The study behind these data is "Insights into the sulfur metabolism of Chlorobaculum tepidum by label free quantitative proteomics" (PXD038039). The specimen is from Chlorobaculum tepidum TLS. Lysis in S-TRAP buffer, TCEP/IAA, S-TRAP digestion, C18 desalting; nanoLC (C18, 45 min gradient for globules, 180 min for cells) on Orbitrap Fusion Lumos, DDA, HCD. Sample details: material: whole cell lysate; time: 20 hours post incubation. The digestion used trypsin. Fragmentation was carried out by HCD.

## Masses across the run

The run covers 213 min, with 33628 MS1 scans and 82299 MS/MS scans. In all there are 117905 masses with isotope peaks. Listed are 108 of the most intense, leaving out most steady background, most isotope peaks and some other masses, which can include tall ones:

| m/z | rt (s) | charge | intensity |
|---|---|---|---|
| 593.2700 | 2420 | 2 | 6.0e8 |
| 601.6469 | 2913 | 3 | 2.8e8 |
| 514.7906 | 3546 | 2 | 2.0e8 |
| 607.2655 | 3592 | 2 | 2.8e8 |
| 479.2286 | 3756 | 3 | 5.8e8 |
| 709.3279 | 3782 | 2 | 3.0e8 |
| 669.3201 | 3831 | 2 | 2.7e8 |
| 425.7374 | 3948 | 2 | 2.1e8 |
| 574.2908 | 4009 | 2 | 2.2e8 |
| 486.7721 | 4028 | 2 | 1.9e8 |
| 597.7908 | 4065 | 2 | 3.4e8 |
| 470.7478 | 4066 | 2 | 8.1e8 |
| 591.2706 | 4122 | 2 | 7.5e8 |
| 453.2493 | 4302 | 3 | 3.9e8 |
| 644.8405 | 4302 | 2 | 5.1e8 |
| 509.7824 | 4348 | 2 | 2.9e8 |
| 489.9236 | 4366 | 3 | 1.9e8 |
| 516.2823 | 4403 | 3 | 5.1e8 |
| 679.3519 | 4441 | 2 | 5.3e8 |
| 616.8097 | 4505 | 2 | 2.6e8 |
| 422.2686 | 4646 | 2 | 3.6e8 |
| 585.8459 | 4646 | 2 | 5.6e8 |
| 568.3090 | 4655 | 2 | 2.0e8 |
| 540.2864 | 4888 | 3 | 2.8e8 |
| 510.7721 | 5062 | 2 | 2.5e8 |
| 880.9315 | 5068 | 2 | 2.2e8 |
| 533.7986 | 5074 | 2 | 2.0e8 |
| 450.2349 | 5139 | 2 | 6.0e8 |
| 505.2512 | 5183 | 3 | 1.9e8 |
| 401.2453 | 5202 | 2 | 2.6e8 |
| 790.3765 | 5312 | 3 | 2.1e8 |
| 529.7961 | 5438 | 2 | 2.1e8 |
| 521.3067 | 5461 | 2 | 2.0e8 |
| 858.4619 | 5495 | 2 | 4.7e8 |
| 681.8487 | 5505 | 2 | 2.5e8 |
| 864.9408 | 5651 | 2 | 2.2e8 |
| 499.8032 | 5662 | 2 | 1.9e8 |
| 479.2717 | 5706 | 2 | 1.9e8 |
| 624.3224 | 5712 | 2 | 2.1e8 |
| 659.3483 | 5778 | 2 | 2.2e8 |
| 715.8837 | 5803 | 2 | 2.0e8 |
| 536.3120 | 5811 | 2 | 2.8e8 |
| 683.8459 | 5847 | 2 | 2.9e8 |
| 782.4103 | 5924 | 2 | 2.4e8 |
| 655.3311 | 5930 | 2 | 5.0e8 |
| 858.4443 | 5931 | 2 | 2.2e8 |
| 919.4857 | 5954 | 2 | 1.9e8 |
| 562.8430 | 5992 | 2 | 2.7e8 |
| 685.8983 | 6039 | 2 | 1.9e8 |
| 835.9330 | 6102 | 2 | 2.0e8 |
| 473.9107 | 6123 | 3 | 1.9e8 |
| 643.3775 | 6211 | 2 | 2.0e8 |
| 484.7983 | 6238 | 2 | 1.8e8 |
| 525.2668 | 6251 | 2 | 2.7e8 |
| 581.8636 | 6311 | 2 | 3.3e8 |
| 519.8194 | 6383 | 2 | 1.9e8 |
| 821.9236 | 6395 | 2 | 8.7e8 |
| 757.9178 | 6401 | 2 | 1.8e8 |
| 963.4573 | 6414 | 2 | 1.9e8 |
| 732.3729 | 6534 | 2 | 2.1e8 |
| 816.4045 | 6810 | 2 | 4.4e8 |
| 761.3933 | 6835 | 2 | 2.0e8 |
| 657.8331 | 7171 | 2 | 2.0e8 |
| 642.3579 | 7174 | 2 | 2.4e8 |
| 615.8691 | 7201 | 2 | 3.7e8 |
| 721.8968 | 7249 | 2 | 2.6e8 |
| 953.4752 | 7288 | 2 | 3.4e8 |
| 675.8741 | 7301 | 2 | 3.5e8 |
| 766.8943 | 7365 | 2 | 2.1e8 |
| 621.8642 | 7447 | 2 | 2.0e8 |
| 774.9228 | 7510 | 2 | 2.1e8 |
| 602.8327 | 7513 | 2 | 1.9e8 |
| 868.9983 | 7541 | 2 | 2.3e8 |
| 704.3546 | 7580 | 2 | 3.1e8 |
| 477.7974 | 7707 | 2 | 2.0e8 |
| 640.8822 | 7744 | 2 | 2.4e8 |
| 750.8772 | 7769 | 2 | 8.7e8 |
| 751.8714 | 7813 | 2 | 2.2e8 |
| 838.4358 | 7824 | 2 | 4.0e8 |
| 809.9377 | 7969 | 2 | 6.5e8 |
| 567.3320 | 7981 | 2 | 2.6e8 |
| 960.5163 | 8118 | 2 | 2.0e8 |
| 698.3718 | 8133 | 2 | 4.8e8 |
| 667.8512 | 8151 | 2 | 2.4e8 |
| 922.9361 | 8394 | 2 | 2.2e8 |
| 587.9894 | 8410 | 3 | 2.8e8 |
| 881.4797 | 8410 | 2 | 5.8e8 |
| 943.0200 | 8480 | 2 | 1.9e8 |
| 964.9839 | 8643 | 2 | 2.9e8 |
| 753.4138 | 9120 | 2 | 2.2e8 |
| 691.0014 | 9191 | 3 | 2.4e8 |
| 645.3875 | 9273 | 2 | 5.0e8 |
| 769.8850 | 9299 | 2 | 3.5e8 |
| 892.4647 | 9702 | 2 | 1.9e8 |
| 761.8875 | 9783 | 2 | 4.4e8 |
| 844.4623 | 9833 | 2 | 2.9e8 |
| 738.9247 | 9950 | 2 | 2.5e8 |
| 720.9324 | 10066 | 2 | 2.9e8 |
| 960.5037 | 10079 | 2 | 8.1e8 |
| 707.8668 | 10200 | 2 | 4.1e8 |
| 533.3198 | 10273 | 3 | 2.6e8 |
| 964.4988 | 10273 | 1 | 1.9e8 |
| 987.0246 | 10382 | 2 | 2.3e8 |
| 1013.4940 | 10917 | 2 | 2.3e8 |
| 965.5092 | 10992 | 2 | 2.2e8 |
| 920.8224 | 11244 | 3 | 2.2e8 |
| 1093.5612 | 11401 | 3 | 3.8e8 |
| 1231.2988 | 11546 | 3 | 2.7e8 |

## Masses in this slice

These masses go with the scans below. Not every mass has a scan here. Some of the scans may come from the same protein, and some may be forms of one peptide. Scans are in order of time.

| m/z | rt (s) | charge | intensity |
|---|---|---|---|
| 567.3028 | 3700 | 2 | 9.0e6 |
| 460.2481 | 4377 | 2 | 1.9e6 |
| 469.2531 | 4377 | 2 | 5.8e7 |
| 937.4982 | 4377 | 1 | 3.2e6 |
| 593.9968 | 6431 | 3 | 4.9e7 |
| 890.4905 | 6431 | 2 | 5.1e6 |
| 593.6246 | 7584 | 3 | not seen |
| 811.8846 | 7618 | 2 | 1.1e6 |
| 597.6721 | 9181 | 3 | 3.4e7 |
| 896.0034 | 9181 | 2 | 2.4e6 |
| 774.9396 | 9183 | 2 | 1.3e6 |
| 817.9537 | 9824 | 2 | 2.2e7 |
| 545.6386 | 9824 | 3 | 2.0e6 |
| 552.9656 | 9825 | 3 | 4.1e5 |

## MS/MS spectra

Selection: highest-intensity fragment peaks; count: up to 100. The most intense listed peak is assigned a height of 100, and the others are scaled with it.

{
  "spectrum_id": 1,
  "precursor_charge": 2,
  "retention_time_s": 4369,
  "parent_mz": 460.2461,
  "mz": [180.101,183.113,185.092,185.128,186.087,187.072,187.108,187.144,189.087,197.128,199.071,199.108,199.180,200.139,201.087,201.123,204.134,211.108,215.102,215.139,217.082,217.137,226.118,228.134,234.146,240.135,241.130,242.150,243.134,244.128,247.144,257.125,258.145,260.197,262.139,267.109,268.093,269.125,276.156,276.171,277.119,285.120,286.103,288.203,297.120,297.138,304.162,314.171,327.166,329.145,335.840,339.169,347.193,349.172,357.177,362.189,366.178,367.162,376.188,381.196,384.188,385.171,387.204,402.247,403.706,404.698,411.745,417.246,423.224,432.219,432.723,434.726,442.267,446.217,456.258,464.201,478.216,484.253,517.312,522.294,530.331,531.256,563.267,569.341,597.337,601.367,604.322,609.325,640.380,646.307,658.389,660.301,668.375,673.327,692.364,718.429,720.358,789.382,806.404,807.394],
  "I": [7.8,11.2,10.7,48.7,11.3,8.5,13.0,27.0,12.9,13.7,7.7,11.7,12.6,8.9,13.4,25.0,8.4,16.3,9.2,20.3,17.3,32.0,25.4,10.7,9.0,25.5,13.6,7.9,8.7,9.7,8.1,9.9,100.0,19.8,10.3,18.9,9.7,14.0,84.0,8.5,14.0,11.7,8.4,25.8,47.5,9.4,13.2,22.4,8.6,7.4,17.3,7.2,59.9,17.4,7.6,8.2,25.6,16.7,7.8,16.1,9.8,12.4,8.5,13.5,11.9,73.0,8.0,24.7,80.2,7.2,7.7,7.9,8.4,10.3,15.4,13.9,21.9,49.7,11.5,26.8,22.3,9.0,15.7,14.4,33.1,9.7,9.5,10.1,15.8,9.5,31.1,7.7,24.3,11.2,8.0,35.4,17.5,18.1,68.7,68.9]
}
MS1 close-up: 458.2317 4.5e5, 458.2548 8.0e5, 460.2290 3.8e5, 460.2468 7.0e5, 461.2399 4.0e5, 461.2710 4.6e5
Labelled peaks: 258.145 -> y2-H2O; 276.156 -> y2; 423.224 -> y3; 806.404 -> y7; 522.294 -> y4; 267.109 -> internal NT[-18.0106]S-H2O; 789.382 -> y7-NH3; 211.108 -> b2-NH3; 403.706 -> y7^2+; 285.120 -> internal NT[-18.0106]S; 228.134 -> b2; 609.325 -> y5; 384.188 -> internal NT[-18.0106]SV; 200.139 -> a2; 692.364 -> y6; 376.188 -> internal VFE
Proposed peptide: INT[-18.0106]SVFEK (probable, 85%)
From: Ribose-phosphate pyrophosphokinase (prs, Q8KCQ2)

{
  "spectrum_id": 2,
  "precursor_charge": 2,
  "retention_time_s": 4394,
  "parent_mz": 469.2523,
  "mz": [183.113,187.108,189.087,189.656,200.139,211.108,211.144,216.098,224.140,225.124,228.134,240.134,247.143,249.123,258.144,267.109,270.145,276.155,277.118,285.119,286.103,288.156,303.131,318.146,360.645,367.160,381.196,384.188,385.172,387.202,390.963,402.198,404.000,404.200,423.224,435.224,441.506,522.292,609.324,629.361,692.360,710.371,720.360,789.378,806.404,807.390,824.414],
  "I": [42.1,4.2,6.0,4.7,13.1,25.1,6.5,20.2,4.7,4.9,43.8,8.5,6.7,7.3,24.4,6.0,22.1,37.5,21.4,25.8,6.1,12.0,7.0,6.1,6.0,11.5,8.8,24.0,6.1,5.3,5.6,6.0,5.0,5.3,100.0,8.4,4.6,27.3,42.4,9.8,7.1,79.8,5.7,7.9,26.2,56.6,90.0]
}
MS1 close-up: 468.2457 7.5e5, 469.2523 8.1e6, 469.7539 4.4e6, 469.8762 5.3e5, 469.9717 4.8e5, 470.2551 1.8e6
Against scan 1, the neutral mass is about 18.01 Da heavier. Recurring here: that scan's b2, y2, y3, y4 and y5. Moved by the same mass: scan 1's y6 to 710.371, y7 to 824.414.
Labelled peaks: 423.224 -> y3; 824.414 -> y7; 710.371 -> y6; 807.390 -> y7-NH3; 228.134 -> b2; 609.324 -> y5; 276.155 -> y2; 522.292 -> y4; 806.404 -> y7-H2O; 285.119 -> internal NTS-H2O; 211.108 -> b2-NH3; 258.144 -> y2-H2O; 270.145 -> internal TSV-H2O; 277.118 -> internal FE; 216.098 -> internal NT; 200.139 -> a2; 288.156 -> internal TSV; 435.224 -> internal TSVF; 249.123 -> internal FE-CO; 692.360 -> y6-H2O; 303.131 -> internal NTS; 247.143 -> internal VF; 402.198 -> internal NTSV; 189.087 -> internal TS; 404.200 -> y7-NH3^2+; 187.108 -> internal SV
Proposed peptide: INTSVFEK (confident, 99%)
From: Ribose-phosphate pyrophosphokinase (prs, Q8KCQ2)

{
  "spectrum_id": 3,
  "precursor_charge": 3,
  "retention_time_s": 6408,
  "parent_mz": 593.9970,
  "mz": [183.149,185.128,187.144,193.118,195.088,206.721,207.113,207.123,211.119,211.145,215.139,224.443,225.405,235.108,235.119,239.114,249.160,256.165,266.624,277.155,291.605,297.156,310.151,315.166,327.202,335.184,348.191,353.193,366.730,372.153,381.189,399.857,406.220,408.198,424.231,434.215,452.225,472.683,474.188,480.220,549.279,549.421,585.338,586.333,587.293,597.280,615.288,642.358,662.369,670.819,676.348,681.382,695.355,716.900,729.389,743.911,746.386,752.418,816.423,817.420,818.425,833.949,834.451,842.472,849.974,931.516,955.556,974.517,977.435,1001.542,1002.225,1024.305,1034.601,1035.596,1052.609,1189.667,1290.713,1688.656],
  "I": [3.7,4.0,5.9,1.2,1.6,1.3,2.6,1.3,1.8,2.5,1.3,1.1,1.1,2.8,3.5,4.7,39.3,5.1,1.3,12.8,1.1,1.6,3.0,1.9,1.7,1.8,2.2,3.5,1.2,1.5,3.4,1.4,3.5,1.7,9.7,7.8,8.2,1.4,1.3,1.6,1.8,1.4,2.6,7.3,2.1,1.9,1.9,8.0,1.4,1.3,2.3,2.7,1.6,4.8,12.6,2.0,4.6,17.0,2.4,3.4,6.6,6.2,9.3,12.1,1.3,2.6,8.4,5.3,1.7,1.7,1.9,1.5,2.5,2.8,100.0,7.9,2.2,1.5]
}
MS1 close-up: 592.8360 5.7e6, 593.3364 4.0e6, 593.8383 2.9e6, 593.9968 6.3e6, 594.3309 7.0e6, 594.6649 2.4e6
Labelled peaks: 1052.609 -> y10; 249.160 -> a2; 752.418 -> y15^2+; 277.155 -> b2; 729.389 -> y7; 842.472 -> y8; 834.451 -> y16^2+ isotope; 955.556 -> y9; 642.358 -> y6; 1189.667 -> y11; 586.333 -> y11-H2O^2+; 833.949 -> y16^2+; 716.900 -> y14^2+; 239.114 -> internal TH; 185.128 -> internal AI; 183.149 -> internal PI-CO; 235.119 -> internal HP; 381.189 -> internal AATH; 310.151 -> internal ATH; 235.108 -> internal YA; 1035.596 -> y10-H2O isotope; 681.382 -> y13^2+; 207.113 -> internal YA-CO; 585.338 -> y5; 1034.601 -> y10-H2O; 211.145 -> internal PI; 1290.713 -> y12; 348.191 -> b3; 743.911 -> y15-NH3^2+; 315.166 -> internal AAAT; 211.119 -> internal TH-CO; 207.123 -> internal HP-CO
Proposed peptide: IYAAATHPILSGPAIER (confident, 99%)
From: Ribose-phosphate pyrophosphokinase (prs, Q8KCQ2)

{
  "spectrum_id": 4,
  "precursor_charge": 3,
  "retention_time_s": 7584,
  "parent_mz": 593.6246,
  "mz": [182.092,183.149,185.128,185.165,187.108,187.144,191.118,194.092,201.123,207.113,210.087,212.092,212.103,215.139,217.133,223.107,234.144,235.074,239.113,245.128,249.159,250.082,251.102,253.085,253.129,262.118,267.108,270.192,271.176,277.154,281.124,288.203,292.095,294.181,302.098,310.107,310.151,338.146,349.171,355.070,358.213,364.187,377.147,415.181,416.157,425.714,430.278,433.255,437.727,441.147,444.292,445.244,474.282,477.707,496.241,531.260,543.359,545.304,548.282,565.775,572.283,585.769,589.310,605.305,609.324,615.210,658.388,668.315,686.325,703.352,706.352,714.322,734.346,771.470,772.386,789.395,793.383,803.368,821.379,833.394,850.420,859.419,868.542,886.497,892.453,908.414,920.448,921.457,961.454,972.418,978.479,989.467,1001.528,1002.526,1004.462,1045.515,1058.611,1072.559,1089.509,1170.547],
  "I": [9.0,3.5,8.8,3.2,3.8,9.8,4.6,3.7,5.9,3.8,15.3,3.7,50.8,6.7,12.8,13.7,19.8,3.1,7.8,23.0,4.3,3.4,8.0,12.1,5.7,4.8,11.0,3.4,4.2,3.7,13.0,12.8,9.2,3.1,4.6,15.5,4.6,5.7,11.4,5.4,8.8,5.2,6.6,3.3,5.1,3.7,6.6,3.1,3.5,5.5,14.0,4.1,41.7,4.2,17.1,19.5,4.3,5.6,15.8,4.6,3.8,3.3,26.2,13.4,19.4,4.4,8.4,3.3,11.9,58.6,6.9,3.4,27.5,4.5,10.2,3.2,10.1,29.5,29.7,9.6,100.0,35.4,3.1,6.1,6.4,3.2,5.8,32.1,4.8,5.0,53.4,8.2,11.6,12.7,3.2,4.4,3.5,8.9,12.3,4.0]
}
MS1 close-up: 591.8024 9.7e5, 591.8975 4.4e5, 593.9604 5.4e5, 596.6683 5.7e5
Labelled peaks: 859.419 -> y7; 821.379 -> b7; 803.368 -> b7-H2O; 734.346 -> b6; 234.144 -> y2; 531.260 -> b4-NH3; 609.324 -> y5; 496.241 -> y4; 548.282 -> b4; 605.305 -> b5; 217.133 -> b3^2+; 349.171 -> y3; 772.386 -> y6; 793.383 -> a7; 989.467 -> b9-H2O; 706.352 -> a6; 892.453 -> a8; 920.448 -> b8; 364.187 -> internal SYL; 302.098 -> internal DGE; 1045.515 -> y9; 1170.547 -> b10; 270.192 -> b2; 585.769 -> b10^2+; 433.255 -> b3
Proposed peptide: RIYDGESVSYLFDSK (confident, 99%)
From: Ribose-phosphate pyrophosphokinase (prs, Q8KCQ2)
Probably co-isolated: IADDLLDAAIR, 2+, precursor 593.33. Ions: 185.128 -> b2; 288.203 -> y2; 415.181 -> b4; 430.278 -> y4; 545.304 -> y5; 658.388 -> y6; 771.470 -> y7; 886.497 -> y8; 1001.528 -> y9; 1072.559 -> y10

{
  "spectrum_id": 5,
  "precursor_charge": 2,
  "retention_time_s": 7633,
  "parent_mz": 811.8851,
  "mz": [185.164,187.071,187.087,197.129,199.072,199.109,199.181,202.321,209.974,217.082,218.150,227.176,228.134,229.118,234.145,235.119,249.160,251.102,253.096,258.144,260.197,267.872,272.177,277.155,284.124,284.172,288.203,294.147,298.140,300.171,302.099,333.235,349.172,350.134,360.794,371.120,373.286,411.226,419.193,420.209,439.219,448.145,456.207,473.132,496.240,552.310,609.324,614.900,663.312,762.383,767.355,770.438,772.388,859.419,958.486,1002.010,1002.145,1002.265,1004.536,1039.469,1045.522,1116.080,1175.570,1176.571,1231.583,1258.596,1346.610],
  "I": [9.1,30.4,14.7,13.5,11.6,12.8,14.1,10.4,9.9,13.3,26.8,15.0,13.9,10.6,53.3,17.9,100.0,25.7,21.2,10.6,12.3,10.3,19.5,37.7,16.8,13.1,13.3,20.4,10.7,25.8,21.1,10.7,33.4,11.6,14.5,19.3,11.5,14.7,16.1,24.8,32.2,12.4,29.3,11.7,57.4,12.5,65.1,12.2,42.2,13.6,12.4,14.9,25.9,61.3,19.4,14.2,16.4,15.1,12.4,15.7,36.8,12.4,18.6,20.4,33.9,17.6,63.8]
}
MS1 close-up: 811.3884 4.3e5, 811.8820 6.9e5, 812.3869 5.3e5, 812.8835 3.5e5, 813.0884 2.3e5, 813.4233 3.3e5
Compared with scan 4, the neutral mass is about 156.10 Da lighter. Recurring here: scan 4's y2, y3, y4, y5, y6, y7 and y9. Moved by the same mass: that scan's b3 to 277.155 (b2 here).
Labelled peaks: 249.160 -> a2; 609.324 -> y5; 1346.610 -> y12; 859.419 -> y7; 496.240 -> y4; 234.145 -> y2; 277.155 -> b2; 1045.522 -> y9; 1231.583 -> y11; 349.172 -> y3; 772.388 -> y6; 302.099 -> internal DGE; 958.486 -> y8; 350.134 -> internal FDS
Proposed peptide: IYDGESVSYLFDSK (confident, 99%)
From: Ribose-phosphate pyrophosphokinase (prs, Q8KCQ2)
Probably co-isolated: IWM[+15.9949]NGELVGWSDAK, 2+, precursor 811.39. Ions: 218.150 -> y2; 300.171 -> b2; 420.209 -> y4; 663.312 -> y6; 762.383 -> y7; 1175.570 -> y11

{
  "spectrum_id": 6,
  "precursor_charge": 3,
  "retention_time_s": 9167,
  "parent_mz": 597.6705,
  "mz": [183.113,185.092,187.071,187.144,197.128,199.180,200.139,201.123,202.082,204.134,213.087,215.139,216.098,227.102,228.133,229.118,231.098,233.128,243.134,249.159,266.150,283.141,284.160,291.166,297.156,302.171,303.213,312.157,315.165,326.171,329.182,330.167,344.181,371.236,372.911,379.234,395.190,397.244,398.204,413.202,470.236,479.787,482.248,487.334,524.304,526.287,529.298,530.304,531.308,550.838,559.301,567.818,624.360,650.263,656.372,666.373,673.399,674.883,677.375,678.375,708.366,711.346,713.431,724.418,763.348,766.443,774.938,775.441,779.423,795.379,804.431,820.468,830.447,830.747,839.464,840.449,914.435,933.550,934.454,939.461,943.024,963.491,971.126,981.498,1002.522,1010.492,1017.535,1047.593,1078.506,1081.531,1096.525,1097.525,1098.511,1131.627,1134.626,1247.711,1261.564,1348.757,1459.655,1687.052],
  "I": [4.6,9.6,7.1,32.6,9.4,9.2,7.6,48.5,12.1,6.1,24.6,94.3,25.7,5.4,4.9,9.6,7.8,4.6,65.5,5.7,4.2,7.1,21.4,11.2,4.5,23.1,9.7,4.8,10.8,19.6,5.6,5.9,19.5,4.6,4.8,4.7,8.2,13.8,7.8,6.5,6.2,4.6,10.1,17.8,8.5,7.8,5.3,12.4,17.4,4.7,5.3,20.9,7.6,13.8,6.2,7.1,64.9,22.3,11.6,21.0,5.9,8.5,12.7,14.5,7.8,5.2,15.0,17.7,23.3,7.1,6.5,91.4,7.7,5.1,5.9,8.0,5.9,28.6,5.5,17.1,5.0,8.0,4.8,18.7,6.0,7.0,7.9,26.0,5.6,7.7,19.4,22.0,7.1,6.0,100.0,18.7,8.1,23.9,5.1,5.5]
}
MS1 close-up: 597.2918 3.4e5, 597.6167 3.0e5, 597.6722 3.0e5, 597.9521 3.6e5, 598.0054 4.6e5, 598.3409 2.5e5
Labelled peaks: 1134.626 -> y10; 215.139 -> a2; 820.468 -> y7; 243.134 -> b2; 673.399 -> y6; 201.123 -> internal TV; 933.550 -> y8; 1047.593 -> y9; 213.087 -> internal ET-H2O; 1348.757 -> y12; 302.171 -> internal TVT; 674.883 -> y12^2+; 284.160 -> internal TVT-H2O; 567.818 -> y10^2+; 326.171 -> b3-H2O; 344.181 -> b3; 1247.711 -> y11; 487.334 -> y4; 775.441 -> y14^2+ isotope; 774.938 -> y14^2+; 724.418 -> y13^2+; 202.082 -> internal SN; 315.165 -> internal ISN; 303.213 -> y2; 524.304 -> y9^2+; 840.449 -> b8-H2O; 231.098 -> internal ET; 526.287 -> b5-H2O; 200.139 -> y3-NH3^2+; 624.360 -> y11^2+; 666.373 -> y12-NH3^2+; 187.071 -> internal GE; 656.372 -> y6-NH3; 330.167 -> internal ETV; 839.464 -> y15^2+; 559.301 -> y10-NH3^2+; 228.133 -> internal NL; 312.157 -> internal ETV-H2O; 183.113 -> internal TV-H2O; 297.156 -> internal ISN-H2O
Proposed peptide: IETVTISNLFGEAIKR (confident, 99%)
From: Ribose-phosphate pyrophosphokinase (prs, Q8KCQ2)

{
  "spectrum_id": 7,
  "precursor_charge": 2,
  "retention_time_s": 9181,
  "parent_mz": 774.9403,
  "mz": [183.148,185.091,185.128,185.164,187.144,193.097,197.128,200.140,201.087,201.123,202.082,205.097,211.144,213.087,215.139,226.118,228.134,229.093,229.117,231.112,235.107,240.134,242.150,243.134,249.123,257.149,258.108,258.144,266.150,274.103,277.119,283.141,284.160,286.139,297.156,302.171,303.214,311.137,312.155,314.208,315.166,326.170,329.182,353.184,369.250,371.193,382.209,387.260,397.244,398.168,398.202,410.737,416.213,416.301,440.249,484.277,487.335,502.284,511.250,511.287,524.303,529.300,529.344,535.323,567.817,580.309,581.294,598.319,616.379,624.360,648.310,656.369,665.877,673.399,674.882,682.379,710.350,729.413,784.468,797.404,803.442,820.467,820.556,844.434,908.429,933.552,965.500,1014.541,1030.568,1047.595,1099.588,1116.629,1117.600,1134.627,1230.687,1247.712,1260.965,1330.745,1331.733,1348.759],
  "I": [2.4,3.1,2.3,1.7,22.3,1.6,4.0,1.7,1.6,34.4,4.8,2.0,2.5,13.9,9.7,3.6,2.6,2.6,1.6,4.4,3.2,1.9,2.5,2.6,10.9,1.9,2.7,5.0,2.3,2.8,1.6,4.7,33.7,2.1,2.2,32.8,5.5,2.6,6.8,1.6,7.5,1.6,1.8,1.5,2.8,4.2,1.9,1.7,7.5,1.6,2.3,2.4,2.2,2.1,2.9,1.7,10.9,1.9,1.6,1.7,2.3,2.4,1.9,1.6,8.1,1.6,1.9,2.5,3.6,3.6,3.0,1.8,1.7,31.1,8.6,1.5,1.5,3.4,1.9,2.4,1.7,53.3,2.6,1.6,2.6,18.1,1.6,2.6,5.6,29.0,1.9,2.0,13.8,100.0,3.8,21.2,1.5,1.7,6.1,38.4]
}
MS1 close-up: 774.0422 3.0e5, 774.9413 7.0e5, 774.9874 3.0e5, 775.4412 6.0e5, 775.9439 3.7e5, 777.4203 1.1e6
Relative to scan 6, the neutral mass is about 242.12 Da lighter. The two peak together, so the shorter may have broken off the longer in the ion source. Recurring here: that scan's y9, y9^2+, y10, y10^2+, y11, y11^2+, y12 and y12^2+.
Labelled peaks: 1134.627 -> y10; 820.467 -> y7; 1348.759 -> y12; 201.123 -> b2; 284.160 -> b3-H2O; 302.171 -> b3; 673.399 -> y6; 1047.595 -> y9; 187.144 -> internal TI-CO; 1247.712 -> y11; 933.552 -> y8; 1117.600 -> y10-NH3; 487.335 -> y4; 215.139 -> internal TI; 674.882 -> y12^2+; 567.817 -> y10^2+; 315.166 -> internal ISN; 397.244 -> b4-H2O; 1331.733 -> y12-NH3; 1030.568 -> y9-NH3; 303.214 -> y2; 202.082 -> internal SN; 371.193 -> internal GEAI; 197.128 -> internal TI-H2O; 1230.687 -> y11-NH3; 616.379 -> y5; 624.360 -> y11^2+; 729.413 -> b7; 258.108 -> internal GEA; 228.134 -> internal NL; 598.319 -> b6-H2O; 410.737 -> y7^2+; 185.128 -> internal AI; 524.303 -> y9^2+; 297.156 -> internal ISN-H2O; 416.213 -> internal TISN; 416.301 -> y3; 205.097 -> internal FG; 502.284 -> b5; 656.369 -> y6-NH3; 1330.745 -> y12-H2O; 803.442 -> y7-NH3; 665.877 -> y12-H2O^2+; 200.140 -> internal NL-CO; 484.277 -> b5-H2O; 201.087 -> internal EA; 314.208 -> internal VTI
Proposed peptide: TVTISNLFGEAIKR (confident, 99%)
From: Ribose-phosphate pyrophosphokinase (prs, Q8KCQ2)

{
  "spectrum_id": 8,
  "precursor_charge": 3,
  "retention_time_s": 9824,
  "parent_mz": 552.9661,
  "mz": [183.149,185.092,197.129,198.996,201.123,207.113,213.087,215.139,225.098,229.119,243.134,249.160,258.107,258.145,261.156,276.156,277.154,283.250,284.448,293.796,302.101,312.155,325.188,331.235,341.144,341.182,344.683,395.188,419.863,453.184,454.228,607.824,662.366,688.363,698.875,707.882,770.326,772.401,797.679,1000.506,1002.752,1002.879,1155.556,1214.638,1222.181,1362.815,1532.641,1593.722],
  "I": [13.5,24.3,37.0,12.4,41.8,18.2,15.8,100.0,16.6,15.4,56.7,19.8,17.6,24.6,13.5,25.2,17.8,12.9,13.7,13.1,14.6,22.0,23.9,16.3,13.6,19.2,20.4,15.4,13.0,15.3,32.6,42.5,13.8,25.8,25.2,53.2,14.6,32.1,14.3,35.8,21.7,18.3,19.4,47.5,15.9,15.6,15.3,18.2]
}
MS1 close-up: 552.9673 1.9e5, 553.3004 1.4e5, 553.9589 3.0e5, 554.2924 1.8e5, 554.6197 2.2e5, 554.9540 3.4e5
Labelled peaks: 215.139 -> a2; 243.134 -> b2; 707.882 -> y13^2+; 1214.638 -> y11; 607.824 -> y11^2+; 1000.506 -> y9; 772.401 -> y14^2+; 698.875 -> y13-H2O^2+; 331.235 -> y3
Proposed peptide: IETVTISNLFGEAIK, carrying a sodium ion in place of a proton (+21.982 Da) at an undetermined site (possible, 40%)
From: Ribose-phosphate pyrophosphokinase (prs, Q8KCQ2), if the peptide is right

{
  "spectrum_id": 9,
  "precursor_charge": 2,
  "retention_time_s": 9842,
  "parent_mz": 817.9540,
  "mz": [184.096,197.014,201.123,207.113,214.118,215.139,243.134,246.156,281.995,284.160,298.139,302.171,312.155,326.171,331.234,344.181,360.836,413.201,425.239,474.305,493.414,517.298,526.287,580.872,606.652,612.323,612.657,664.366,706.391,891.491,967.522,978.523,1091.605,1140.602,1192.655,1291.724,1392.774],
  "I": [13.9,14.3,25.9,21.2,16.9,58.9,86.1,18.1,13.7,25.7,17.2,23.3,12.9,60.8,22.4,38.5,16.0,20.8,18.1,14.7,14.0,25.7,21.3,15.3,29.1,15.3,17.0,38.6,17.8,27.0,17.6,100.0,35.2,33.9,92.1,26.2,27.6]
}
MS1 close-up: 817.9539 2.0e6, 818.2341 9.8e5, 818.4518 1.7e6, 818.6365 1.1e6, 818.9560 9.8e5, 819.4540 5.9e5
Against scan 6, the neutral mass is about 156.10 Da lighter. Shared peaks include scan 6's b2 and b3. Shifted by that mass: that scan's y4 to 331.234 (y3 here), y6 to 517.298 (y5 here), y7 to 664.366 (y6 here), y9 to 891.491 (y8 here), y10 to 978.523 (y9 here).
Labelled peaks: 978.523 -> y9; 1192.655 -> y11; 243.134 -> b2; 326.171 -> b3-H2O; 215.139 -> a2; 664.366 -> y6; 344.181 -> b3; 1091.605 -> y10; 1392.774 -> y13; 891.491 -> y8; 1291.724 -> y12; 201.123 -> internal TV; 284.160 -> internal TVT-H2O; 517.298 -> y5; 302.171 -> internal TVT; 331.234 -> y3; 526.287 -> b5-H2O; 425.239 -> b4-H2O
Proposed peptide: IETVTISNLFGEAIK (confident, 99%)
From: Ribose-phosphate pyrophosphokinase (prs, Q8KCQ2)

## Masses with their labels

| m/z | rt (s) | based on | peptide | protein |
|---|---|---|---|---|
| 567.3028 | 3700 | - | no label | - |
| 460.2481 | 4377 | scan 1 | INT[-18.0106]SVFEK | prs |
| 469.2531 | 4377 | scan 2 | INTSVFEK | prs |
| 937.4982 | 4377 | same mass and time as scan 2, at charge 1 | INTSVFEK | prs |
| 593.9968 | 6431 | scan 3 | IYAAATHPILSGPAIER | prs |
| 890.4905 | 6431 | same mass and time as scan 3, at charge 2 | IYAAATHPILSGPAIER | prs |
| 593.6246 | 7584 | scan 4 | RIYDGESVSYLFDSK | prs |
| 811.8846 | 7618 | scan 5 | IYDGESVSYLFDSK | prs |
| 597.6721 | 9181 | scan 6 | IETVTISNLFGEAIKR | prs |
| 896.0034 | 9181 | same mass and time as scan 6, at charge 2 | IETVTISNLFGEAIKR | prs |
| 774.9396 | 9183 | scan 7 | TVTISNLFGEAIKR | prs |
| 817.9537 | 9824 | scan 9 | IETVTISNLFGEAIK | prs |
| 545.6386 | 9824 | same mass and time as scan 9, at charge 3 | IETVTISNLFGEAIK | prs |
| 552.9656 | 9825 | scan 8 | IETVTISNLFGEAIK + a sodium ion in place of a proton (+21.982 Da) (site open) (only a guess) | prs, if the peptide is right |

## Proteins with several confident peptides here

- Scans 1, 2, 3, 4, 5, 6, 7 and 9: 7 peptides of Ribose-phosphate pyrophosphokinase (prs, Q8KCQ2). These scans cover residues 243-267 and 284-313 of its 323 residues. Scan 8 may belong here too.